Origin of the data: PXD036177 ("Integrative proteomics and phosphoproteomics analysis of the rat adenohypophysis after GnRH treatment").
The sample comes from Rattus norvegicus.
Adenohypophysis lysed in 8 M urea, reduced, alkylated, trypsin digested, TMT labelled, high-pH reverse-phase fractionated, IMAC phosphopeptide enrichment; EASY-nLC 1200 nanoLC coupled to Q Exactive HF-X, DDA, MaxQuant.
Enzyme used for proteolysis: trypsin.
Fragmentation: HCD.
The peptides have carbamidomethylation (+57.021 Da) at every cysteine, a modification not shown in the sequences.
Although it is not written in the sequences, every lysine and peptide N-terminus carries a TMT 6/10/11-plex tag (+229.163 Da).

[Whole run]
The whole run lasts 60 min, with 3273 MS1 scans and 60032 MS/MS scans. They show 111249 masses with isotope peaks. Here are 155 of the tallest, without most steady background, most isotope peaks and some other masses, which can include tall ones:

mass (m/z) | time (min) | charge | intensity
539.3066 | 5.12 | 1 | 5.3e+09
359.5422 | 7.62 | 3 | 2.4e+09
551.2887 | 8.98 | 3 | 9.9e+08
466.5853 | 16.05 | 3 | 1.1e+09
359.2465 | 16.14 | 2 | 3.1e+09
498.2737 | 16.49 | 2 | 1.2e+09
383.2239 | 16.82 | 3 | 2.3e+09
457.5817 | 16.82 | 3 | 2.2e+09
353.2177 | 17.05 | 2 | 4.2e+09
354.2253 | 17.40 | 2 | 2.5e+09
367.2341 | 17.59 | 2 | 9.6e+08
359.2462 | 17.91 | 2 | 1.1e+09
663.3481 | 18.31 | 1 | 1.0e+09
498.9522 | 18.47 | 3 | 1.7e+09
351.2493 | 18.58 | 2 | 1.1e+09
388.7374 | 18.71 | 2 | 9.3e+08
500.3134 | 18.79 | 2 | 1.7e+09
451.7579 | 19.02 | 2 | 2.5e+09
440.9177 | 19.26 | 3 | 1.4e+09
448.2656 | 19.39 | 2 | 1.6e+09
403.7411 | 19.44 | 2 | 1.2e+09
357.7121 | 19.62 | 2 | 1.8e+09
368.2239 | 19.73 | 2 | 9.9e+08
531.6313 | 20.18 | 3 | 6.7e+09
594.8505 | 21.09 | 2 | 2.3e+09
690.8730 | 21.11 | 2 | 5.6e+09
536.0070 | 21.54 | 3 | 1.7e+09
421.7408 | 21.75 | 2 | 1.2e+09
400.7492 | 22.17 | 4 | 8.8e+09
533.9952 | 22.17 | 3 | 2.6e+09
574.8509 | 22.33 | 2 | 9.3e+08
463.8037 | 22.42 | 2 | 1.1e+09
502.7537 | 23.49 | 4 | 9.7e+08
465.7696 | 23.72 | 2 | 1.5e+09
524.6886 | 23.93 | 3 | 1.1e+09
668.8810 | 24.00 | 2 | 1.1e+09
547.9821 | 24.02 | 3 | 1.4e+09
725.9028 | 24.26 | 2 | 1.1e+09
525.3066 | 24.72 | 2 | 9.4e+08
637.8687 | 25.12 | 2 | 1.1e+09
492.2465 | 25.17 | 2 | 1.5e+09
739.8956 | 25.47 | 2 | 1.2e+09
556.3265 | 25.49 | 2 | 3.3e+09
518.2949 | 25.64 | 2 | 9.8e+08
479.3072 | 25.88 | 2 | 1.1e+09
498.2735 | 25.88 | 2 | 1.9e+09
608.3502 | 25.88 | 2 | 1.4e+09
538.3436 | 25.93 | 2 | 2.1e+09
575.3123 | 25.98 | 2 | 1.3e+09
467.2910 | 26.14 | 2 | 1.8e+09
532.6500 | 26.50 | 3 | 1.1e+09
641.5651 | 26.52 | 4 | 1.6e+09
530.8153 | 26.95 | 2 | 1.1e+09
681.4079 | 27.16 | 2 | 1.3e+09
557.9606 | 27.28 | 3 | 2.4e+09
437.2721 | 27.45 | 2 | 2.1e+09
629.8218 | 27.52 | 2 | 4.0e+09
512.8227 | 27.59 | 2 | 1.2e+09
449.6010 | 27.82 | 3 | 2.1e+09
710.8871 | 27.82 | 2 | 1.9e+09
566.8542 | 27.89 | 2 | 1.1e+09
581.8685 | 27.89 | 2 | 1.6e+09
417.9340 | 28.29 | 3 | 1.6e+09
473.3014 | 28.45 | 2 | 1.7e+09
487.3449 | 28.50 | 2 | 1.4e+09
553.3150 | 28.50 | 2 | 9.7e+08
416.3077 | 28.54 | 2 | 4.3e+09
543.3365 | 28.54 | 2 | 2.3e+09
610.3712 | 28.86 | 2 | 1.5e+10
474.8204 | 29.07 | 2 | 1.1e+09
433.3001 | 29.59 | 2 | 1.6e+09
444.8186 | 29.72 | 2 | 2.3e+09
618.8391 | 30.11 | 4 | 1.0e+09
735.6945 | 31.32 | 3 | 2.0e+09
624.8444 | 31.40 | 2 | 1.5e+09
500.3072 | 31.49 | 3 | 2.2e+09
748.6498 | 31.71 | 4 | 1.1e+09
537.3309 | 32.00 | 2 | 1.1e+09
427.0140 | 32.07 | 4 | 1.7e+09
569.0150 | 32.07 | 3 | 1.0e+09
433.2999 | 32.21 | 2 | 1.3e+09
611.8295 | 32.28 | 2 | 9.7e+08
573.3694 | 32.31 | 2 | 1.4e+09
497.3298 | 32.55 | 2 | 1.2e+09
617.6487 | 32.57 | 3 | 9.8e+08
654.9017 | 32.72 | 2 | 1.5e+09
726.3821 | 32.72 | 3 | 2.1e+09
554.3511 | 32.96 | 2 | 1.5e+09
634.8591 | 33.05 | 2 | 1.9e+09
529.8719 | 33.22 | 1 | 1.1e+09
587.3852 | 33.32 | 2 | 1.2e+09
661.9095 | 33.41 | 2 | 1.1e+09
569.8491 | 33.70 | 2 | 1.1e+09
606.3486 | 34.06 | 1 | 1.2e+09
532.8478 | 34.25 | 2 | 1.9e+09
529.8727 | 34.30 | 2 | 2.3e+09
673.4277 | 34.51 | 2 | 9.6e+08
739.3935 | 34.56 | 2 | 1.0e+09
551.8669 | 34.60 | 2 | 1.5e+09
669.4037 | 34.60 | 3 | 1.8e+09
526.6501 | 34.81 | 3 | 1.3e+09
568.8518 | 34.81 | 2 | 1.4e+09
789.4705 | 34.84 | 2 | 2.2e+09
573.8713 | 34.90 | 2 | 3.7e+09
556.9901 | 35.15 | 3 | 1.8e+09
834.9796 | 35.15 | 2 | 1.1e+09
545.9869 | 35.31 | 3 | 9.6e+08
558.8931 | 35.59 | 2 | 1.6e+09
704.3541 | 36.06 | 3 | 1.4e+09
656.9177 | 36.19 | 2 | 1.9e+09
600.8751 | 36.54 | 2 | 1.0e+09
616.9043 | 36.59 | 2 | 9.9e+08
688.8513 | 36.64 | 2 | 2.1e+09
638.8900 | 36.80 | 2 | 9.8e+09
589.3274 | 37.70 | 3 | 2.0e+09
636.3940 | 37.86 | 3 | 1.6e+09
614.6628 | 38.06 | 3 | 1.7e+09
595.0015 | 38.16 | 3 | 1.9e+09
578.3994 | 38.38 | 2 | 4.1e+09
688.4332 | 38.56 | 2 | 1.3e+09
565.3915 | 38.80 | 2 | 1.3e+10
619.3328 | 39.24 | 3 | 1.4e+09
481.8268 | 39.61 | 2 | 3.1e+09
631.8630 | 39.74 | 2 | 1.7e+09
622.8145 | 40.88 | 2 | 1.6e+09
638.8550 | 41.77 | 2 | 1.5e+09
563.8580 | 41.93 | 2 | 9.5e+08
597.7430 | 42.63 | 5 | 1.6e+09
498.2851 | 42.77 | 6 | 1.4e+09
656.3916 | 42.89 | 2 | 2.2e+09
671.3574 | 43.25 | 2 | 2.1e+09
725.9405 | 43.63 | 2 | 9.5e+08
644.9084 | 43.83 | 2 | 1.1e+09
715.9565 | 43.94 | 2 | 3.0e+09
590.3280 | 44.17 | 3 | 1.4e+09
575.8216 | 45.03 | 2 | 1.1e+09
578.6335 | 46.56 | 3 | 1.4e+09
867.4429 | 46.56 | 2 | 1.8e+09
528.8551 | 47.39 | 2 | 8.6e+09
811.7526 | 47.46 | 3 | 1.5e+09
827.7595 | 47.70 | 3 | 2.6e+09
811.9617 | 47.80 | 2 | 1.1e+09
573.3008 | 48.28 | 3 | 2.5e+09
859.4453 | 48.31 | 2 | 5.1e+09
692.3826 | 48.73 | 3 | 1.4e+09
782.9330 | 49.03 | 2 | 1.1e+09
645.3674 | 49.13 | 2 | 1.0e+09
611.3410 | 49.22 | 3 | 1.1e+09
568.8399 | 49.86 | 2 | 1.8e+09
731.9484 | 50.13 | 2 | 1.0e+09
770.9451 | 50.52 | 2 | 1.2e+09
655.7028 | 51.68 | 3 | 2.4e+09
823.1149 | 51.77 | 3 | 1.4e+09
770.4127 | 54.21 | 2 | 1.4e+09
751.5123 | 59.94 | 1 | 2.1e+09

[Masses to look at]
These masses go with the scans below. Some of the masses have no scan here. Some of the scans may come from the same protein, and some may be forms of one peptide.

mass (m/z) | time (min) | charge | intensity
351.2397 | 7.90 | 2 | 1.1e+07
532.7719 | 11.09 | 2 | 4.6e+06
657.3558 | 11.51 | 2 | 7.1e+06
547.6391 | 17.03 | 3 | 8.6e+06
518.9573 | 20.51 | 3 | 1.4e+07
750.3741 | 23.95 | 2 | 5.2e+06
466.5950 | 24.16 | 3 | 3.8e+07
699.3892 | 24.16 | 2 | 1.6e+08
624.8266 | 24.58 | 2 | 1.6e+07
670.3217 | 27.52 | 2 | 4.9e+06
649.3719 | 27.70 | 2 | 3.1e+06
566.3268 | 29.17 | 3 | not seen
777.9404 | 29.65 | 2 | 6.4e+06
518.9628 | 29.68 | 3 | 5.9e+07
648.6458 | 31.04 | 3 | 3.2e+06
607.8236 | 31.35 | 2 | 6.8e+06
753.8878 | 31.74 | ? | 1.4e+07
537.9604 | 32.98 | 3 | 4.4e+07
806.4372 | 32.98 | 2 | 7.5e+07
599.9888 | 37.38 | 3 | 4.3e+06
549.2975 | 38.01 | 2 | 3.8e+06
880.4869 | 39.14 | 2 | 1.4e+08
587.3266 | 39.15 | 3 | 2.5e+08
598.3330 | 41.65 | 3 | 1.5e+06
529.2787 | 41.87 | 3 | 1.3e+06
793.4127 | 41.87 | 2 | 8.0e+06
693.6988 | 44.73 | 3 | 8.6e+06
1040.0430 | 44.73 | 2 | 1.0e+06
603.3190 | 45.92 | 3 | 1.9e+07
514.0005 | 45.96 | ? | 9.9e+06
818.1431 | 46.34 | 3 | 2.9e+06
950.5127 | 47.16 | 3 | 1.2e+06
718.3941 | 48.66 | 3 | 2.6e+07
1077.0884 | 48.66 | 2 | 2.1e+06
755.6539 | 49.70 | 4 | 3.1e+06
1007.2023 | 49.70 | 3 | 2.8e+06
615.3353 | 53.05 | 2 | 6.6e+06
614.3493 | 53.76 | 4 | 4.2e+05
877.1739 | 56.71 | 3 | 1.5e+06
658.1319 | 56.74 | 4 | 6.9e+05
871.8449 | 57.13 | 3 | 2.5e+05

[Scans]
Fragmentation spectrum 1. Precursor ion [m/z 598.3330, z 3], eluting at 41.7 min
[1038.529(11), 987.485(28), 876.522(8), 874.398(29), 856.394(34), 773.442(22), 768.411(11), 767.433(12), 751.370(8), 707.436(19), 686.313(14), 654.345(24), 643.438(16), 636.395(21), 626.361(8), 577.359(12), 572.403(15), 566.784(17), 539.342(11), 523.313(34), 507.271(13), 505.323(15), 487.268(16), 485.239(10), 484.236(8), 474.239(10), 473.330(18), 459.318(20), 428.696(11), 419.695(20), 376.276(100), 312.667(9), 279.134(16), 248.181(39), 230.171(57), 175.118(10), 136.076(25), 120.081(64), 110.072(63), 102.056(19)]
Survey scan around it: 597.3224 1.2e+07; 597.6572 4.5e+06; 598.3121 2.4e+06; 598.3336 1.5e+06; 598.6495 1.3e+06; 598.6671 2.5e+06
Suggested sequence: DEPDTSLVALM[Oxidation]K
Match confidence: 99%
From: Activator of 90 kDa heat shock protein ATPase homolog 1 (Ahsa1, M0R811)
Marked peaks: imm. E 102.056, tag ion 230.171, y1 376.276, b2 474.239, y2 523.313, y3 636.395, y4-CH4SO 643.438, b4 686.313, y4 707.436, b6-H2O 856.394, b6 874.398, b7 987.485

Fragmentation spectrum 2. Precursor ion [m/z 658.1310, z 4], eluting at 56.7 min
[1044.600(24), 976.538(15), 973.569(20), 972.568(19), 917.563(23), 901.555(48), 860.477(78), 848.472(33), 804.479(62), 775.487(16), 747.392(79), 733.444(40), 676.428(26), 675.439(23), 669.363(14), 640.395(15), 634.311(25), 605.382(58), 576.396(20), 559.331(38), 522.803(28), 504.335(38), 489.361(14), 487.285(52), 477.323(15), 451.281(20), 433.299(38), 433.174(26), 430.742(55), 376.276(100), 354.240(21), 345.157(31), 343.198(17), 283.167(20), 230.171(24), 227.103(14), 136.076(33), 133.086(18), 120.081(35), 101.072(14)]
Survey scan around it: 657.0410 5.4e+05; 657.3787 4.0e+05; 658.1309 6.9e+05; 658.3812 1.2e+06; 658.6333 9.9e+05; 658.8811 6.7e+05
Suggested sequence: M[Oxidation]ADAIILAIAGGQELLAQTQK
Match confidence: 99%
From: Protein transport protein Sec31A (Sec31a, Q9Z2Q1)
Marked peaks: imm. Q 101.072, tag ion 230.171, y1 376.276, y2 504.335, y3 605.382, b4 634.311, y4 733.444, b5 747.392, y5 804.479, b6 860.477, y6 917.563, b7 973.569, b8 1044.600

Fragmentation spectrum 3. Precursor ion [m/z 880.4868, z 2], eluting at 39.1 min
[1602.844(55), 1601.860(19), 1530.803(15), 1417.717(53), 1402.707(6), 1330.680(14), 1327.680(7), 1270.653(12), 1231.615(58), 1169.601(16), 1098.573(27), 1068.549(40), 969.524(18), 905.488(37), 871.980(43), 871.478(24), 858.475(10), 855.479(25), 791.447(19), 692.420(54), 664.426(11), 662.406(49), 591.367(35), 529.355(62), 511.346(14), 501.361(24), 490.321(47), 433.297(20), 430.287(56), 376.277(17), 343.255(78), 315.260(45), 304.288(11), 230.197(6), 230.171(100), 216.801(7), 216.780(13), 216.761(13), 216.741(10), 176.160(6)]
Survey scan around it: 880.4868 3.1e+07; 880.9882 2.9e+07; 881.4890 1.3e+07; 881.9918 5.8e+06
Suggested sequence: ISVYYNEATGGK
Match confidence: 99%
From: Tubulin beta-5 chain (Tubb5, P69897)
Marked peaks: tag ion 230.171, a1 315.260, b1 343.255, y1 376.277, b2 430.287, y2 433.297, y3 490.321, a3 501.361, b3-H2O 511.346, b3 529.355, y4 591.367, y5 662.406, a4 664.426, b4 692.420, y6 791.447, b5 855.479, precursor-H2O²⁺ 871.478, precursor-NH3²⁺ 871.980, y7 905.488, b6 969.524, y8 1068.549, b7 1098.573, b8 1169.601, y9 1231.615, b9 1270.653, b10 1327.680, y10 1330.680, y11 1417.717

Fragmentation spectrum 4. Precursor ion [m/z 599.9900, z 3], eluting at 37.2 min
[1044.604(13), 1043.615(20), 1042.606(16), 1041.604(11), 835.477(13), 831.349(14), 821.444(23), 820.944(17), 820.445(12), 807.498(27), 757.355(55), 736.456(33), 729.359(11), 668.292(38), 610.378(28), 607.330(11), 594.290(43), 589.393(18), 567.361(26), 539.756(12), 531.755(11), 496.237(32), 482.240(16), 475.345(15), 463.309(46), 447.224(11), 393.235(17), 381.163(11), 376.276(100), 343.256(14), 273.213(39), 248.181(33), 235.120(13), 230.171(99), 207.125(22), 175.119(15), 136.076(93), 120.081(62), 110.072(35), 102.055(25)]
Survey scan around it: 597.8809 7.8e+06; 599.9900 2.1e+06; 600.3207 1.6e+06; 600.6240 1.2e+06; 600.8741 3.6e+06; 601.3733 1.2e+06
Suggested sequence: GCFYPHAFNVK
Match confidence: 99%
From: Polyribonucleotide 5'-hydroxyl-kinase Clp1 (Clp1, Q5PQL4)
Marked peaks: imm. H 110.072, imm. F 120.081, imm. Y 136.076, internal-PH-CO 207.125, tag ion 230.171, internal-PH 235.120, y1 376.276, b2 447.224, y2 475.345, b6²⁺ 496.237, b7²⁺ 531.755, y3 589.393, b3 594.290, a4 729.359, y4 736.456, b4 757.355, y5 807.498, y7 1041.604

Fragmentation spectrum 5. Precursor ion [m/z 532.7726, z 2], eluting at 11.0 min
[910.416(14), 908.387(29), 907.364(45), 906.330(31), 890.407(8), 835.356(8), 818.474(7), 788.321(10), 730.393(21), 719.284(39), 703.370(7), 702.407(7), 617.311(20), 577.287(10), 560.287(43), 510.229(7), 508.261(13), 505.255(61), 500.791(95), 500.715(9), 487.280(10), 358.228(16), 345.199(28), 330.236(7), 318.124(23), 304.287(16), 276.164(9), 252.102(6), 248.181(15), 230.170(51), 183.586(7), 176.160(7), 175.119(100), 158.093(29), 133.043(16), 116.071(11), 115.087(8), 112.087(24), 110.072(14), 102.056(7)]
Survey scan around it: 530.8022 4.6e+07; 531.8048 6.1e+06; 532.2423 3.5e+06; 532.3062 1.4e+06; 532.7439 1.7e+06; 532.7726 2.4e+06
Suggested sequence: QSDGLCR
Match confidence: 65%
From: Tyrosine-protein kinase Lyn (Lyn, Q07014), if the peptide is right
Marked peaks: imm. R-NH3 112.087, imm. C(cam) 133.043, y1-NH3 158.093, y1 175.119, tag ion 230.170, y2-NH3 318.124, a1 330.236, b1 358.228, y4 505.255, b3 560.287, b4 617.311, b5 730.393

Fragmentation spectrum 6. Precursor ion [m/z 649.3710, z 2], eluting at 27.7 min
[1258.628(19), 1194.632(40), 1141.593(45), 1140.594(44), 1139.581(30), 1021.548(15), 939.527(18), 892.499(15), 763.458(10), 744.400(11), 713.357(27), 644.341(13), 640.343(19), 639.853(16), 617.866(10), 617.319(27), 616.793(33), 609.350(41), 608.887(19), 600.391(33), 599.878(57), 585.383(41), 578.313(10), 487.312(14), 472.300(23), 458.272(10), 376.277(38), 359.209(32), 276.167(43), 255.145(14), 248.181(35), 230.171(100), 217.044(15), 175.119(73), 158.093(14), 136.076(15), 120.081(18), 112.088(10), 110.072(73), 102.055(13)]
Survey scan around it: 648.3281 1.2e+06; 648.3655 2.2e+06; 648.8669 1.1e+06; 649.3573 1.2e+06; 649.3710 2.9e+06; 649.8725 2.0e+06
Suggested sequence: ELIPQESPR
Match confidence: 99%
From: Ess-2 splicing factor homolog (Ess2, F7ESE9)
Marked peaks: imm. E 102.055, imm. R-NH3 112.088, y1-NH3 158.093, y1 175.119, tag ion 230.171, y2-NH3 255.145, b1 359.209, b2 472.300, b3 585.383, y6 713.357, b6 939.527

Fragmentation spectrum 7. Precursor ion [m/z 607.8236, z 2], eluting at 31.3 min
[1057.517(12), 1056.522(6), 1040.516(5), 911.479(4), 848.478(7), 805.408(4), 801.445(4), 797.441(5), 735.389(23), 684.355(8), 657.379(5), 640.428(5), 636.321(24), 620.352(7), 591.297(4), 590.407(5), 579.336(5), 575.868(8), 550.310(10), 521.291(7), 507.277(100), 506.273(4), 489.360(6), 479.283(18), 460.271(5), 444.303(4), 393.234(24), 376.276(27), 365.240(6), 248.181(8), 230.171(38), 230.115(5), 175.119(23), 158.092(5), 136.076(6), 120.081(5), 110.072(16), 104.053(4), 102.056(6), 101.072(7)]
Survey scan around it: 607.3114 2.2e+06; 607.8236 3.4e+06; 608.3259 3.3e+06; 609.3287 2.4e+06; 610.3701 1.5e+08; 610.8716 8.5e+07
Suggested sequence: GFSDFSGLR
Match confidence: 35%
Other possibilities: GFSYLNER, 25%
Different peptides fit this precursor.
Marked peaks, taking the likeliest candidate: imm. F 120.081, y1-NH3 158.092, y1 175.119, tag ion 230.171, b3 521.291, y5 579.336, b4 636.321, b8 1040.516

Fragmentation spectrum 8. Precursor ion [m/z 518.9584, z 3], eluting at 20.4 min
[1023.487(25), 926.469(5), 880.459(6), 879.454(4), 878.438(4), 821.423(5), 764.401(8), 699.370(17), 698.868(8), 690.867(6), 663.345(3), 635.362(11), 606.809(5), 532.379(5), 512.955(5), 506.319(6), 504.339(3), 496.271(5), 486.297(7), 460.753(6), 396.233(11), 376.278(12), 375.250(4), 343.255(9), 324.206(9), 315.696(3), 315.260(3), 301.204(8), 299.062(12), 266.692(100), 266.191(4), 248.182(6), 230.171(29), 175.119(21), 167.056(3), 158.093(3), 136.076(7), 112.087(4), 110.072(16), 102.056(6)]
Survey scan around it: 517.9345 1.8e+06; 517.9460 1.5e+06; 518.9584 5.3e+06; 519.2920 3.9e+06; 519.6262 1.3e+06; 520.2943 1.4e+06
Suggested sequence: LYEEGSN[Deamidated]KR
Match confidence: 99%
From: Proteasome subunit alpha type-3 (Psma3, P18422)
Marked peaks: imm. E 102.056, imm. R-NH3 112.087, imm. Y 136.076, y1-NH3 158.093, y1 175.119, tag ion 230.171, y2²⁺ 266.692, a1 315.260, y3-NH3²⁺ 315.696, y3²⁺ 324.206, b1 343.255, y5²⁺ 396.233, y6²⁺ 460.753, b2 506.319, precursor-H2O³⁺ 512.955, y2 532.379, y8²⁺ 606.809, b3 635.362, b8²⁺ 690.867, b4 764.401, b5 821.423, b7 1023.487

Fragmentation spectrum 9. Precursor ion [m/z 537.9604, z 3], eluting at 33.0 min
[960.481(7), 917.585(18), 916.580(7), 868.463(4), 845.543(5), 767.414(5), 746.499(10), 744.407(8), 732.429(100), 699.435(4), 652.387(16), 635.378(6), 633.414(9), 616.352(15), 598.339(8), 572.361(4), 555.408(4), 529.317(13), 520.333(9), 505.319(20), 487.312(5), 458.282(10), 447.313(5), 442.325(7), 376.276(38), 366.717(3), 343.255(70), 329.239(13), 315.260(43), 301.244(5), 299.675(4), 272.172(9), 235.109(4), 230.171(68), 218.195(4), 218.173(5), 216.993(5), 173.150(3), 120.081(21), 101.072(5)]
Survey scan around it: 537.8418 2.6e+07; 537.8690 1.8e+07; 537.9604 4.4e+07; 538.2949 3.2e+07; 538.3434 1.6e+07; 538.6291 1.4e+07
Suggested sequence: IDASQTDFEK
Match confidence: 99%
From: Protein transport protein Sec31A (Sec31a, Q9Z2Q1)
Marked peaks: imm. Q 101.072, imm. F 120.081, tag ion 230.171, a1 315.260, b1 343.255, y1 376.276, b2 458.282, y2-H2O 487.312, y2 505.319, b3 529.317, b4-H2O 598.339, b4 616.352, y3 652.387, b5 744.407, y4 767.414, y5 868.463, b7 960.481

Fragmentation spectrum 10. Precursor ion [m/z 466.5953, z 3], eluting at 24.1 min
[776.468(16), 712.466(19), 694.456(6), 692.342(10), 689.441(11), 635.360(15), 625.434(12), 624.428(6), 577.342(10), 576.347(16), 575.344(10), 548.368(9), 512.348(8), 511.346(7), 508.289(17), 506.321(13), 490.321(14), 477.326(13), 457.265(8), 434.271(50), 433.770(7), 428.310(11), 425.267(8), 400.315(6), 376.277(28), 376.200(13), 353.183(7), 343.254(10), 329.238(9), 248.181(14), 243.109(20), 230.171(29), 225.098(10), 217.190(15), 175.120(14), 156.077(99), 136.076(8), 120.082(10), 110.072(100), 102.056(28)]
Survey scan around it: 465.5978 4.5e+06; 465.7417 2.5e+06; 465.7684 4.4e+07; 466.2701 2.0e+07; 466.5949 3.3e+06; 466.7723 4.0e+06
Relative to scan 8, the neutral mass is about 157.09 Da lighter. Recurring here: that scan's b1, b2 and b3.
Suggested sequence: LYEEGSNK
Match confidence: 90%
From: Proteasome subunit alpha type-3 (Psma3, P18422)
Marked peaks: imm. E 102.056, imm. Y 136.076, tag ion 230.171, b1 343.254, y1 376.277, y2 490.321, b2 506.321, y3 577.342, b3 635.360

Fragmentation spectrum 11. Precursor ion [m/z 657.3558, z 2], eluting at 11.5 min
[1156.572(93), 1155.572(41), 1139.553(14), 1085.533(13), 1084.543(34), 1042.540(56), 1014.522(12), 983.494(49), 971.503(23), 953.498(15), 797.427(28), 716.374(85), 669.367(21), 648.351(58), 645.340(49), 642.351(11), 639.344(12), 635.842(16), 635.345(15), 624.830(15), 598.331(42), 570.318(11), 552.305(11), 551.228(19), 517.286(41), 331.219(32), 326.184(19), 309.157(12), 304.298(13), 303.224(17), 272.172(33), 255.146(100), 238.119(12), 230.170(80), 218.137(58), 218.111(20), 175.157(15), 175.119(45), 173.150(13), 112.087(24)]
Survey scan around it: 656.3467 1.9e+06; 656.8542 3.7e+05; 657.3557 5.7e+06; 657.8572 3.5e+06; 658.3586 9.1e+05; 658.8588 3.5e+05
Suggested sequence: TGEQAPASAPR
Match confidence: 99%
From: Receptor-type tyrosine-protein phosphatase S (Ptprs, Q64605)
Marked peaks: imm. R-NH3 112.087, y1 175.119, tag ion 230.170, y2-NH3 255.146, y2 272.172, a1 303.224, y3-NH3 326.184, b1 331.219, b3 517.286, y6 598.331, b4 645.340, precursor-H2O²⁺ 648.351, y7 669.367, b5 716.374, y8 797.427, b8-H2O 953.498, b8 971.503, y10 983.494, b9 1042.540

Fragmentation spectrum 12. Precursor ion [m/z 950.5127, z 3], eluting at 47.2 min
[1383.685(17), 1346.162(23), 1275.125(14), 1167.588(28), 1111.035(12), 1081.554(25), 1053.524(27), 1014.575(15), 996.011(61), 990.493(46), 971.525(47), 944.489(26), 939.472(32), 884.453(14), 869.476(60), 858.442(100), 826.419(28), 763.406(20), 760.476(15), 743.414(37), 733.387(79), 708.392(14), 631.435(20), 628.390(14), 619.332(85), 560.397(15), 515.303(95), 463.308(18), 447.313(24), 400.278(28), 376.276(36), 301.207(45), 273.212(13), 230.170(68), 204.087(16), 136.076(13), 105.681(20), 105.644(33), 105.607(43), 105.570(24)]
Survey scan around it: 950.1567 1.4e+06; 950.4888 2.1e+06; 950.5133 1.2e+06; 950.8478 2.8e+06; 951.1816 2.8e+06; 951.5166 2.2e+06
Suggested sequence: LRPTEVPETYYSFNYEALAK
Match confidence: 90%
From: Ectonucleotide pyrophosphatase/phosphodiesterase family member 1 (Enpp1, Q924C3)
Marked peaks: imm. Y 136.076, tag ion 230.170, y1 376.276, y2 447.313, y3 560.397, y4 631.435, b10²⁺ 708.392, y5 760.476

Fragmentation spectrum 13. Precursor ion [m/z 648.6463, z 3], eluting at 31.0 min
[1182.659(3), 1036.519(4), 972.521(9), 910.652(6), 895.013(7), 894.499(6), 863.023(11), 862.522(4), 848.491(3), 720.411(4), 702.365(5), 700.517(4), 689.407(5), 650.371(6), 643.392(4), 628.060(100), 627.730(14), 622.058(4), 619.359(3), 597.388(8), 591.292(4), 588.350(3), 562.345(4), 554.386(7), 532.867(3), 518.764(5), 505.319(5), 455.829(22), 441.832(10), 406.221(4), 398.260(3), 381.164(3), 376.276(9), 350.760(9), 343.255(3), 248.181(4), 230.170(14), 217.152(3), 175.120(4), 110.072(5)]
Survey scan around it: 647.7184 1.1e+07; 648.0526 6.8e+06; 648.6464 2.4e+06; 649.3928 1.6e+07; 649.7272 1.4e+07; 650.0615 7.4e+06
Suggested sequence: ADATNVNN[Deamidated]WHWTER
Match confidence: 25%
Other possibilities: ADATNVN[Deamidated]NWHWTER, 20%
Positional isomers that this scan does not fully resolve.
From: Activator of 90 kDa heat shock protein ATPase homolog 1 (Ahsa1, M0R811), if the peptide is right
Marked peaks, taking the likeliest candidate: imm. H 110.072, y1 175.120, tag ion 230.170, y4 591.292, b5 702.365

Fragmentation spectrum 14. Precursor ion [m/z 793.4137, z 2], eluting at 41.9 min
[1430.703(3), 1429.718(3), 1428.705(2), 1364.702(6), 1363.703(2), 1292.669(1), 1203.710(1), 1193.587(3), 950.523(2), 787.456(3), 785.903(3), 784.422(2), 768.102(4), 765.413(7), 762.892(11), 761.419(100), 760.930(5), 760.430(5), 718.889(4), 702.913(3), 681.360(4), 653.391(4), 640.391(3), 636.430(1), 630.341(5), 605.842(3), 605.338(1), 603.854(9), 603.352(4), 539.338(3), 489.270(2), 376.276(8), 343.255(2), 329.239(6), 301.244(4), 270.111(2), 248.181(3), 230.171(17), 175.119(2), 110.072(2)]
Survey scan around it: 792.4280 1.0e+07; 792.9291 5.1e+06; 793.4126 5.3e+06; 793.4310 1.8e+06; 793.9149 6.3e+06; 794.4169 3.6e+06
Suggested sequence: VCM[Oxidation]YFTYK
Match confidence: 90%
From: Elongin-C (Eloc, P83941)
Marked peaks: tag ion 230.171, a1 301.244, b1 329.239, y1 376.276, b2 489.270, y2 539.338, y3 640.391, precursor-CH4SO²⁺ 761.419, y4 787.456, y5 950.523, y7-CH4SO 1193.587

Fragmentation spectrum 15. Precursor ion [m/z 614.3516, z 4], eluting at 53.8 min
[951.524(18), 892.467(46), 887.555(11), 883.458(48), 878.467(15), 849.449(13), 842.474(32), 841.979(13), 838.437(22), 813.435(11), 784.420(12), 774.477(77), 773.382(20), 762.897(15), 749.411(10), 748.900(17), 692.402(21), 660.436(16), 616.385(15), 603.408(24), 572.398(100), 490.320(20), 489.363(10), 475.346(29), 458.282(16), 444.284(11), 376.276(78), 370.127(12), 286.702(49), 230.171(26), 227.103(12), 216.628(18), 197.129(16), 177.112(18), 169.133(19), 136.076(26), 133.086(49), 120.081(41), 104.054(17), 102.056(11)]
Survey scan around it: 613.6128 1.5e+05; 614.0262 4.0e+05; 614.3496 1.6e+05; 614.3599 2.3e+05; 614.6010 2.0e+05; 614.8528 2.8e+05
Suggested sequence: unassigned

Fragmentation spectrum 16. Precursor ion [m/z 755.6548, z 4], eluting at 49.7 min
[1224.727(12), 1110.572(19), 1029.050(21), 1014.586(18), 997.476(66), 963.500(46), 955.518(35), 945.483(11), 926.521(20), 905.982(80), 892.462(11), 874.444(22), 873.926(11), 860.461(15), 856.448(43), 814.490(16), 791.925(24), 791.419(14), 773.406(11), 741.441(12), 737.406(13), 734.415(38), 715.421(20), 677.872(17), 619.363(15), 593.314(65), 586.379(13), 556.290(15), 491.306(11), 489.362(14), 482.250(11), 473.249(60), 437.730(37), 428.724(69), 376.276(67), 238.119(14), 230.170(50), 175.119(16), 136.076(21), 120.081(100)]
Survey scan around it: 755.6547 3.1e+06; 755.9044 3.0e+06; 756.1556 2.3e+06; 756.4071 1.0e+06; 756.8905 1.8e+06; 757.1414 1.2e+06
Suggested sequence: TFDPTTAFVVEDLKPNTEYAFR
Match confidence: 99%
From: Receptor-type tyrosine-protein phosphatase S (Ptprs, Q64605)
Marked peaks: imm. F 120.081, imm. Y 136.076, y1 175.119, tag ion 230.170, y4 556.290, internal-DLK 586.379, b3 593.314, y9²⁺ 677.872, internal-EDLK 715.421, y10²⁺ 734.415, b5-H2O 773.406, b5 791.419, y11²⁺ 791.925, y12²⁺ 856.448, b6 892.462, y13²⁺ 905.982, b7-H2O 945.483, y14²⁺ 955.518, b7 963.500, y8 997.476, y15²⁺ 1029.050, b8 1110.572

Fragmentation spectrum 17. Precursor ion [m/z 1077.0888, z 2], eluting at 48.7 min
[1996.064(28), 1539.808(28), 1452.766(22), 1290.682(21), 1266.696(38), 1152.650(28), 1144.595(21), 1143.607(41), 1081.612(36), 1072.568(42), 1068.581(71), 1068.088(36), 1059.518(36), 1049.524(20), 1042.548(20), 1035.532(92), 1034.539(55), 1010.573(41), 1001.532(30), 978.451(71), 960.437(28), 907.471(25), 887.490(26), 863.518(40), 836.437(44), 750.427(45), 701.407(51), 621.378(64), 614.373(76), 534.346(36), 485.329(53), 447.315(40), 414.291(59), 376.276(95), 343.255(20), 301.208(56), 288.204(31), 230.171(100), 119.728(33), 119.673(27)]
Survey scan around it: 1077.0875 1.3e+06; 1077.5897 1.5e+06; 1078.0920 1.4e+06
Suggested sequence: ALAESWNAAFLESSAK
Match confidence: 99%
From: GTP-binding protein Rheb (Rheb, Q62639)
Marked peaks: tag ion 230.171, b1 301.208, y1 376.276, b2 414.291, y2 447.315, b3 485.329, y3 534.346, b4 614.373, y4 621.378, b5 701.407, y5 750.427, y6 863.518, b6 887.490, b7 1001.532, y7 1010.573, precursor-H2O²⁺ 1068.088, precursor-NH3²⁺ 1068.581, b8 1072.568, y8 1081.612, b9 1143.607, y9 1152.650, y10 1266.696, b10 1290.682, y11 1452.766, y12 1539.808

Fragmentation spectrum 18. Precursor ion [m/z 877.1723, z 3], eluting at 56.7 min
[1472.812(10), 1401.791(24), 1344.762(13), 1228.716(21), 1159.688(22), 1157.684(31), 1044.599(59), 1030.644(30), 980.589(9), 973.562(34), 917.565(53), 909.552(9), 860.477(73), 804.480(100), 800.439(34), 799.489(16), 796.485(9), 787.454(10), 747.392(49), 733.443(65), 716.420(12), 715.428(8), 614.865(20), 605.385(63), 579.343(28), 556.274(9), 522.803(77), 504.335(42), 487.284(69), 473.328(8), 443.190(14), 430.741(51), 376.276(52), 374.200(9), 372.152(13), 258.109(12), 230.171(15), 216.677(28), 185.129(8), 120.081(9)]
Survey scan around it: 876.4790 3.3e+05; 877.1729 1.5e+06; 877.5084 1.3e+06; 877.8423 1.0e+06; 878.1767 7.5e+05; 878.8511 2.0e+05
The same neutral mass as scan 2, at another charge and at about the same time. Shared peaks include that scan's b7, b8, y1, y2, y3, y4, y5 and y6.
Suggested sequence: M[Oxidation]ADAIILAIAGGQELLAQTQK
Match confidence: 99%
From: Protein transport protein Sec31A (Sec31a, Q9Z2Q1)
Marked peaks: internal-AI 185.129, tag ion 230.171, internal-QE 258.109, internal-GGQE 372.152, y1 376.276, y2 504.335, y3 605.385, y4-H2O 715.428, y4-NH3 716.420, y4 733.443, b5 747.392, y5-NH3 787.454, y5 804.480, b6 860.477, y6 917.565, b7 973.562, y7 1030.644, b8 1044.599, b9 1157.684, y8 1159.688, b10 1228.716, y10 1344.762, y11 1401.791, y12 1472.812

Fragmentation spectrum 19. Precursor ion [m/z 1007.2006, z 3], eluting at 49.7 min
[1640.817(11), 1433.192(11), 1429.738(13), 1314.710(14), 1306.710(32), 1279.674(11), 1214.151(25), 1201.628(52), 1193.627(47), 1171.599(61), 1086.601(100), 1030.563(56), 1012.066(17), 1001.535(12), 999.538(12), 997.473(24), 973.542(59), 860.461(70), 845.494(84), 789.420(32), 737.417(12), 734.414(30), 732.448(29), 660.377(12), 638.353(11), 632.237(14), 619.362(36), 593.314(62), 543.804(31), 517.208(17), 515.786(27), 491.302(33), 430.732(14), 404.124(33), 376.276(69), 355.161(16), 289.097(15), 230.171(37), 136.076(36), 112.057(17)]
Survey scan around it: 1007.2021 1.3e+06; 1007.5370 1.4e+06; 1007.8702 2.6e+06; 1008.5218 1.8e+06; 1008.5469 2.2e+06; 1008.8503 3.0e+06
The same neutral mass as scan 16, in a different charge state and at about the same time. Shared peaks include scan 16's b3, y8 and y10²⁺.
Suggested sequence: TFDPTTAFVVEDLKPNTEYAFR
Match confidence: 60%
From: Receptor-type tyrosine-protein phosphatase S (Ptprs, Q64605), if the peptide is right
Marked peaks: imm. Y 136.076, tag ion 230.171, b3 593.314, y10²⁺ 734.414, y8 997.473, precursor-NH3³⁺ 1001.535, b14²⁺ 1012.066, y19²⁺ 1214.151

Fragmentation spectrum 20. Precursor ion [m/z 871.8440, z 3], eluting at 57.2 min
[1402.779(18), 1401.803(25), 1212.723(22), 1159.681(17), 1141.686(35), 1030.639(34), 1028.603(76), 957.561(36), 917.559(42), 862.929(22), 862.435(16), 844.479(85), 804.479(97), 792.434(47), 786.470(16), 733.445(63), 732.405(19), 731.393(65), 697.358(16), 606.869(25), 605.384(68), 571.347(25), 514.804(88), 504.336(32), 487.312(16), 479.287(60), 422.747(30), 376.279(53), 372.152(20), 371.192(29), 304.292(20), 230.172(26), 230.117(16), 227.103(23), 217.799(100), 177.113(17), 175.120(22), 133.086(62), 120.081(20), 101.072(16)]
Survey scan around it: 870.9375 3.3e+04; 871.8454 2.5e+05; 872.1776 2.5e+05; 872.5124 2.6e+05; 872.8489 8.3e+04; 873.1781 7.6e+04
Relative to scan 2, the neutral mass is about 15.98 Da lighter. The peaks in common include that scan's y1, y2, y3, y4, y5 and y6. Moved by the same mass: that scan's b5 to 731.393, b6 to 844.479, b8 to 1028.603.
Suggested sequence: MADAIILAIAGGQELLAQTQK
Match confidence: 99%
From: Protein transport protein Sec31A (Sec31a, Q9Z2Q1)
Marked peaks: imm. Q 101.072, tag ion 230.172, internal-QEL 371.192, internal-GGQE 372.152, y1 376.279, y2-NH3 487.312, y2 504.336, y8-H2O²⁺ 571.347, y3 605.384, b5 731.393, y4 733.445, y5-H2O 786.470, y5 804.479, b6 844.479, y6 917.559, b7 957.561, b8 1028.603, y7 1030.639, b9 1141.686, y8 1159.681, b10 1212.723, y11 1401.803

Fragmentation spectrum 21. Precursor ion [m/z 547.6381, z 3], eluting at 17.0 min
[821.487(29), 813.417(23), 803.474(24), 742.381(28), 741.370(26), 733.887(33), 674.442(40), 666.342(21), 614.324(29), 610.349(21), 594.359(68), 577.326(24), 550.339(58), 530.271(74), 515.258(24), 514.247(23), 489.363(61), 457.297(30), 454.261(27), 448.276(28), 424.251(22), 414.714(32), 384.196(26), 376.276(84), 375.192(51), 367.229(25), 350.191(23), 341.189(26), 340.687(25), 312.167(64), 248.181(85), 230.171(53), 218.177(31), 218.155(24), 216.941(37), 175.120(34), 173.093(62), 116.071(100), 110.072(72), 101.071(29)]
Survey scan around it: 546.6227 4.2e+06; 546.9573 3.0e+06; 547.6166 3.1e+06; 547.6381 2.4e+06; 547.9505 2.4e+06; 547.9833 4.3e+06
Suggested sequence: HSPDTAEGQLK
Match confidence: 99%
From: RPTOR independent companion of MTOR, complex 2 (Rictor, A0A8I5ZNG4)
Marked peaks: imm. Q 101.071, imm. H 110.072, tag ion 230.171, b1 367.229, b5-H2O²⁺ 375.192, y1 376.276, b5²⁺ 384.196, b2 454.261, y2 489.363, b4 666.342, y4 674.442
Apparently also in the isolation window: AFHNEAQVNPER, charge 3, m/z 547.62; its peaks: y1 175.120, b2 448.276, y4 515.258, y5 614.324, y6 742.381, y7 813.417

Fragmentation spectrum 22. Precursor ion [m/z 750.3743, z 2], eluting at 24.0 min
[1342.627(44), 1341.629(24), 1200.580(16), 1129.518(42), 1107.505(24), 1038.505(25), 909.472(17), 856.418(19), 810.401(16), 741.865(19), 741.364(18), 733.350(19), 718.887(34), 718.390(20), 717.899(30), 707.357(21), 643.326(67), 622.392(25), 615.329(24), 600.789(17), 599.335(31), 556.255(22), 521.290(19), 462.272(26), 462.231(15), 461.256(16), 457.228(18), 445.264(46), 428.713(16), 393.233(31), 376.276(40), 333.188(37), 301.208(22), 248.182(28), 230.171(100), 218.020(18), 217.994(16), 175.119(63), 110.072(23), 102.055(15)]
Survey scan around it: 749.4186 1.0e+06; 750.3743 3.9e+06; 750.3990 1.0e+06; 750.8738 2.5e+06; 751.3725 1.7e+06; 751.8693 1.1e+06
Suggested sequence: YQMTGVEEGTR
Match confidence: 99%
From: Disintegrin and metalloproteinase domain-containing protein 10 (Adam10, Q10743)
Marked peaks: imm. E 102.055, y1 175.119, tag ion 230.171, y3 333.188, b1 393.233, y4 462.231, b2 521.290, precursor-H2O²⁺ 741.364, precursor-NH3²⁺ 741.865, b5 810.401, b6 909.472, b7 1038.505, y10 1107.505

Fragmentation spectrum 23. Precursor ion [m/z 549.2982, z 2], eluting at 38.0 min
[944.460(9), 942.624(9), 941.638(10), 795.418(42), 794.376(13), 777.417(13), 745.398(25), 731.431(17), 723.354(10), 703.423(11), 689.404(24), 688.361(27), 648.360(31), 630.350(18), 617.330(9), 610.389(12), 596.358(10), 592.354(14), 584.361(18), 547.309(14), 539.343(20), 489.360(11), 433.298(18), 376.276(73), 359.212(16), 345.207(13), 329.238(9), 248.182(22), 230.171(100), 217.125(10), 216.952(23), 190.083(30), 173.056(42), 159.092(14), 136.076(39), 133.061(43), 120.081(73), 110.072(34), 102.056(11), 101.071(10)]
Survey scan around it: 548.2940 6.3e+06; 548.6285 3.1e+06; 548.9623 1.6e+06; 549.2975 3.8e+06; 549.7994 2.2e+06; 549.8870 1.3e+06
Suggested sequence: M[Oxidation]AVTFIGN
Match confidence: 99%
From: Tubulin beta-5 chain (Tubb5, P69897)
Marked peaks: imm. F 120.081, y1 133.061, y2-NH3 173.056, y2 190.083, tag ion 230.171, b3 547.309, b4-CH4SO 584.361, b4-H2O 630.350, b4 648.360, b5-CH4SO 731.431, b5-H2O 777.417

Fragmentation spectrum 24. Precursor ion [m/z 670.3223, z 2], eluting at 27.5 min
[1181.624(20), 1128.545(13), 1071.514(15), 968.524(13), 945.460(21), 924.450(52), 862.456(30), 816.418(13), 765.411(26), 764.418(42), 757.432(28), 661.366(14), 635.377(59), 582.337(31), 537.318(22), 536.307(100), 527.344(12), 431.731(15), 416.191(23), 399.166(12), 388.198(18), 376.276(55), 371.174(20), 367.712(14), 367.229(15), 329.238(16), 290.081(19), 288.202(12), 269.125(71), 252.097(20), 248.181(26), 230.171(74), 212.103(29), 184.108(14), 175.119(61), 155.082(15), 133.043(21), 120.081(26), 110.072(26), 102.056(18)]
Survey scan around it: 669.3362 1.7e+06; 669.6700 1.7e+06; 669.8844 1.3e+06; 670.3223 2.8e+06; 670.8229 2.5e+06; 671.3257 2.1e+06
Suggested sequence: no confident match

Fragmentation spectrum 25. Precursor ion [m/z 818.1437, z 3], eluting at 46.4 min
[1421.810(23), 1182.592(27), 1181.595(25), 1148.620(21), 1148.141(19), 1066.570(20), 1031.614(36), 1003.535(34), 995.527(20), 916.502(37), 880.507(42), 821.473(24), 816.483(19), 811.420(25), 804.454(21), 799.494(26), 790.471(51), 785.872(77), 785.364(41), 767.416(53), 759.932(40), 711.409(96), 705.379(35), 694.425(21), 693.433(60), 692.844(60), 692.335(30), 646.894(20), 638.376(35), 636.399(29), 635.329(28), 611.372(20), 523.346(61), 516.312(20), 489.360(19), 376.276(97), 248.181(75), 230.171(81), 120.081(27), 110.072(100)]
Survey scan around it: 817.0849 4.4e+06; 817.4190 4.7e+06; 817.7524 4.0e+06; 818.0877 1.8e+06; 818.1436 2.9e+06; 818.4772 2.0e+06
Suggested sequence: not identified

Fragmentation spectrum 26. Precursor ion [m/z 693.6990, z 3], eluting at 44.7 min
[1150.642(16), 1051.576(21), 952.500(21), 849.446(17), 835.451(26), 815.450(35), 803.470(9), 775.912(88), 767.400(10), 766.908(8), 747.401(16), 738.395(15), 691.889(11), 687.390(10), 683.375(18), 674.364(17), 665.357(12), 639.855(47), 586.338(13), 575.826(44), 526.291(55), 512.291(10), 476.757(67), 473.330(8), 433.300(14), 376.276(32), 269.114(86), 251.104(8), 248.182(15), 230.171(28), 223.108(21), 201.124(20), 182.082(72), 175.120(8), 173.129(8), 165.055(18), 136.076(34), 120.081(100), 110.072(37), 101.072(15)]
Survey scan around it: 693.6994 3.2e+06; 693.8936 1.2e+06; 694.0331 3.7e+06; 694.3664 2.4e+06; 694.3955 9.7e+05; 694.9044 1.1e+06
Suggested sequence: SEQLQHVVQSQGFISY
Match confidence: 99%
From: Protein transport protein Sec31A (Sec31a, Q9Z2Q1)
Marked peaks: imm. Q 101.072, imm. H 110.072, imm. F 120.081, imm. Y 136.076, internal-IS-CO 173.129, y1 182.082, internal-IS 201.124, tag ion 230.171, y2-H2O 251.104, y2 269.114, b6²⁺ 476.757, b7²⁺ 526.291, b8²⁺ 575.826, b9²⁺ 639.855, b10-H2O²⁺ 674.364, b10²⁺ 683.375, b4 687.390, b11-H2O²⁺ 738.395, b11²⁺ 747.401, b12-H2O²⁺ 766.908, b12-NH3²⁺ 767.400, b12²⁺ 775.912, b5 815.450, b13²⁺ 849.446, b6 952.500, b7 1051.576, b8 1150.642

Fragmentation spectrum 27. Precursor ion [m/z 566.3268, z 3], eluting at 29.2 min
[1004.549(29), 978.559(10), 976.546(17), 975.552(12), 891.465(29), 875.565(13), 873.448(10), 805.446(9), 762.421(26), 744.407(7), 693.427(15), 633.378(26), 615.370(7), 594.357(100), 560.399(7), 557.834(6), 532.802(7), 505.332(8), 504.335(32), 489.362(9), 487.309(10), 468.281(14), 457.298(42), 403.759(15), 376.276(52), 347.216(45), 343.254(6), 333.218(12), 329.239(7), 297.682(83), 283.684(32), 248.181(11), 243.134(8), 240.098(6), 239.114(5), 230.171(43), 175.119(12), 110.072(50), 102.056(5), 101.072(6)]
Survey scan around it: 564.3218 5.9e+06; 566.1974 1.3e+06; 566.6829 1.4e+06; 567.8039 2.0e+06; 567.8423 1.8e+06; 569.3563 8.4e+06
Suggested sequence: LNHVLEEEQK
Match confidence: 99%
From: Ubiquinone biosynthesis protein COQ9, mitochondrial (Coq9, Q68FT1)
Marked peaks: imm. Q 101.072, imm. E 102.056, imm. H 110.072, tag ion 230.171, internal-LE 243.134, b3²⁺ 297.682, b1 343.254, b4²⁺ 347.216, y1 376.276, b5²⁺ 403.759, b2 457.298, b6²⁺ 468.281, y2-NH3 487.309, y2 504.335, b7²⁺ 532.802, b3 594.357, y3-H2O 615.370, y3 633.378, b4 693.427, y4-H2O 744.407, y4 762.421, y5-H2O 873.448, y5 891.465, y6 1004.549

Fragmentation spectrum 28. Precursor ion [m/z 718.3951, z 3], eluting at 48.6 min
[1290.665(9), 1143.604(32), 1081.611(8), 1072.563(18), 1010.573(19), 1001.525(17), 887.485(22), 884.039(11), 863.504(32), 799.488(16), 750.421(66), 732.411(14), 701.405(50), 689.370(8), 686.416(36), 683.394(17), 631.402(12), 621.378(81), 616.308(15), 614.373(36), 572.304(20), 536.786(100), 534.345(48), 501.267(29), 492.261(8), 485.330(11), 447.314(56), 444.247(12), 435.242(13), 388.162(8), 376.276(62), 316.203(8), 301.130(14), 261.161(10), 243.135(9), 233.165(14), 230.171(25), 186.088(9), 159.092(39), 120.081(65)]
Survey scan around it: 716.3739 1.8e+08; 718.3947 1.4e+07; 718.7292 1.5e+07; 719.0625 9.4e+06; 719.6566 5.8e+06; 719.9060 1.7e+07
The same neutral mass as scan 17, at another charge and at about the same time. Shared peaks include that scan's y1, y2, y3, y4, y5, y6, y7 and y8.
Suggested sequence: ALAESWNAAFLESSAK
Match confidence: 99%
From: GTP-binding protein Rheb (Rheb, Q62639)
Marked peaks: imm. F 120.081, imm. W 159.092, internal-NA 186.088, tag ion 230.171, internal-FL-CO 233.165, internal-LE 243.135, internal-FL 261.161, internal-WN 301.130, y1 376.276, internal-SWN 388.162, y2 447.314, b3 485.330, y3 534.345, b4 614.373, y4 621.378, b5-H2O 683.394, b5 701.405, y5-H2O 732.411, y5 750.421, y6 863.504, b6 887.485, b7 1001.525, y7 1010.573, b8 1072.563, y8 1081.611, b9 1143.604, b10 1290.665

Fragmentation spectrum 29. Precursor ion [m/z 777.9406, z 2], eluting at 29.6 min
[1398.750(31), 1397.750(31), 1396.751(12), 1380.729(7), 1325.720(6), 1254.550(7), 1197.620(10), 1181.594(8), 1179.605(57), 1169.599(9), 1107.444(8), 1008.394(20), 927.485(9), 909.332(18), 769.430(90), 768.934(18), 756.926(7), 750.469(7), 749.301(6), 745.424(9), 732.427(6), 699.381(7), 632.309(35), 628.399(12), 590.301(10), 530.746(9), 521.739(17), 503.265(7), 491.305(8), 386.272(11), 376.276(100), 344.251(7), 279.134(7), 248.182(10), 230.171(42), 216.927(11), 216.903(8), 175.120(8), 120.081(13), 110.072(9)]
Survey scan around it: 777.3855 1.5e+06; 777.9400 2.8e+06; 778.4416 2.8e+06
Suggested sequence: RLECLYDK
Match confidence: 90%
From: Protein transport protein Sec31A (Sec31a, Q9Z2Q1)
Marked peaks: tag ion 230.171, y1 376.276, b1 386.272, y2 491.305, b7²⁺ 590.301, b3 628.399, precursor-H2O²⁺ 768.934, precursor-NH3²⁺ 769.430, y5 927.485, y7 1169.599, b7 1179.605

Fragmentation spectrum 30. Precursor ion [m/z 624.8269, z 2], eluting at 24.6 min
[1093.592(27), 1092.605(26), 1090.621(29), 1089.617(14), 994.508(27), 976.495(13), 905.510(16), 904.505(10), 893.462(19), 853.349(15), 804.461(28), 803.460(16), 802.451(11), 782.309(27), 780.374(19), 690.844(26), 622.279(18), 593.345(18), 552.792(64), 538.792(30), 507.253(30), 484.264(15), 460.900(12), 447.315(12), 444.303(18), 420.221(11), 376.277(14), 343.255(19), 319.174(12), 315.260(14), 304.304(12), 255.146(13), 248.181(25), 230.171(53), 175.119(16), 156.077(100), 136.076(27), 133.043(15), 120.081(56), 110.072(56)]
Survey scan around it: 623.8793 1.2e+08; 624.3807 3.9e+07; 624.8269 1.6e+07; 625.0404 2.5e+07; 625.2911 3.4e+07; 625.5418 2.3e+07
Suggested sequence: NYSEGLTVH
Match confidence: 98%
From: Protein transport protein Sec31A (Sec31a, Q9Z2Q1)
Marked peaks: imm. H 110.072, imm. Y 136.076, y1 156.077, tag ion 230.171, y2 255.146, y6-H2O²⁺ 319.174, b5 780.374, b6 893.462, b7-H2O 976.495, b7 994.508

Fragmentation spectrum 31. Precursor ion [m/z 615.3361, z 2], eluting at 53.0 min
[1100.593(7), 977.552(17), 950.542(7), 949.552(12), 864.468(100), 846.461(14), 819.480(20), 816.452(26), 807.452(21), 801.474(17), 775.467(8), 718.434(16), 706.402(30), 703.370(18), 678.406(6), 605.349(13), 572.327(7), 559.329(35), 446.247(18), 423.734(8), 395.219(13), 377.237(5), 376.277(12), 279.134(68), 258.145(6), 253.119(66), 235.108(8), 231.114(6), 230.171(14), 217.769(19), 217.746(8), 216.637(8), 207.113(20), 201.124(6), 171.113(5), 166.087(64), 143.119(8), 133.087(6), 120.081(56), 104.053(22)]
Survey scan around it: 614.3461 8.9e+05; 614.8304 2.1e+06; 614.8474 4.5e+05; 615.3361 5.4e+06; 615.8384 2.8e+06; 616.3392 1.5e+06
Suggested sequence: SELFTGISF
Match confidence: 99%
From: GDP-fucose protein O-fucosyltransferase 1 (Pofut1, Q6EV70)
Marked peaks: imm. F 120.081, internal-GI-CO 143.119, y1 166.087, internal-GI 171.113, internal-IS 201.124, tag ion 230.171, y2-H2O 235.108, y2 253.119, internal-GIS 258.145, b2 446.247, b3 559.329, a4 678.406, b4 706.402, b5 807.452, b6-H2O 846.461, b6 864.468, a7 949.552, b7 977.552

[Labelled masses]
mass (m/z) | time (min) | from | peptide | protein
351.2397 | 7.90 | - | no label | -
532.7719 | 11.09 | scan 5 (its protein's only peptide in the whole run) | QSDGLCR (uncertain) | Lyn, if the peptide is right (rests on one peptide)
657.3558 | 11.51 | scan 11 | TGEQAPASAPR | Ptprs
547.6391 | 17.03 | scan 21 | HSPDTAEGQLK | Rictor
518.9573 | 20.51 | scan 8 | LYEEGSN[Deamidated]KR | Psma3
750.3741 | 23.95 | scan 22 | YQMTGVEEGTR | Adam10
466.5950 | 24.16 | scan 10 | LYEEGSNK | Psma3
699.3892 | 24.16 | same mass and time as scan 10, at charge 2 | LYEEGSNK | Psma3
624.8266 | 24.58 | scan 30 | NYSEGLTVH | Sec31a
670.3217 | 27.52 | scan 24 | no label | -
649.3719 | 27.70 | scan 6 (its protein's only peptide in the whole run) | ELIPQESPR | Ess2 (rests on one peptide)
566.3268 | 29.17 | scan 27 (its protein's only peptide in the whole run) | LNHVLEEEQK | Coq9 (rests on one peptide)
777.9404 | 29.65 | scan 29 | RLECLYDK | Sec31a
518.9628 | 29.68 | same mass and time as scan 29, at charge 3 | RLECLYDK | Sec31a
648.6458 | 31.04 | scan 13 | ADATNVNN[Deamidated]WHWTER (only a guess) | Ahsa1, if the peptide is right
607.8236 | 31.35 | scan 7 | GFSDFSGLR (only a guess) | -
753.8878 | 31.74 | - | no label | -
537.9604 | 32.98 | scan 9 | IDASQTDFEK | Sec31a
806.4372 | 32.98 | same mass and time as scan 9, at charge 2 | IDASQTDFEK | Sec31a
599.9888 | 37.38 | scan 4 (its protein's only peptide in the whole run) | GCFYPHAFNVK | Clp1 (rests on one peptide)
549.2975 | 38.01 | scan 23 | M[Oxidation]AVTFIGN | Tubb5
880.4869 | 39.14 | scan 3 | ISVYYNEATGGK | Tubb5
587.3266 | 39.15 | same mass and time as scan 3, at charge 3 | ISVYYNEATGGK | Tubb5
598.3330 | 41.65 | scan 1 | DEPDTSLVALM[Oxidation]K | Ahsa1
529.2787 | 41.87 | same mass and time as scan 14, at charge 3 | VCM[Oxidation]YFTYK | Eloc
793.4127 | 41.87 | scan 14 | VCM[Oxidation]YFTYK | Eloc
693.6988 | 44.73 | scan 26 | SEQLQHVVQSQGFISY | Sec31a
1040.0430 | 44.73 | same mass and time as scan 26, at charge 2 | SEQLQHVVQSQGFISY | Sec31a
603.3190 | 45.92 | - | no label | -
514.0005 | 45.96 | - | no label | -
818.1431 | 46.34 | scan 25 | no label | -
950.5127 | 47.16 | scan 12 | LRPTEVPETYYSFNYEALAK | Enpp1
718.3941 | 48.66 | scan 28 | ALAESWNAAFLESSAK | Rheb
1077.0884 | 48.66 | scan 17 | ALAESWNAAFLESSAK | Rheb
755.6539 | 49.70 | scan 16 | TFDPTTAFVVEDLKPNTEYAFR | Ptprs
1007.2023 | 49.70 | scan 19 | TFDPTTAFVVEDLKPNTEYAFR (uncertain) | Ptprs, if the peptide is right
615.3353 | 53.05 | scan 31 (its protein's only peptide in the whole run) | SELFTGISF | Pofut1 (rests on one peptide)
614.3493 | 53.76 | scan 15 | no label | -
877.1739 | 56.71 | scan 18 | M[Oxidation]ADAIILAIAGGQELLAQTQK | Sec31a
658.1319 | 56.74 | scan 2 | M[Oxidation]ADAIILAIAGGQELLAQTQK | Sec31a
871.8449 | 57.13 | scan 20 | MADAIILAIAGGQELLAQTQK | Sec31a

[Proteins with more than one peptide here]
- Scans 2, 9, 18, 20, 26, 29 and 30: 5 peptides of Protein transport protein Sec31A (Sec31a, Q9Z2Q1). These scans cover residues 441-456, 461-470, 595-615, 1178-1185 and 1210-1218 of its 1249 residues.
- Scans 3 and 23: 2 peptides of Tubulin beta-5 chain (Tubb5, P69897). These scans cover residues 47-58 and 363-370 of its 444 residues.
- Scans 8 and 10: 2 peptides of Proteasome subunit alpha type-3 (Psma3, P18422). These scans cover residues 58-66 of its 255 residues.
- Scans 11 and 16: 2 peptides of Receptor-type tyrosine-protein phosphatase S (Ptprs, Q64605). These scans cover residues 408-418 and 559-580 of its 1907 residues. Scan 19 may belong here too.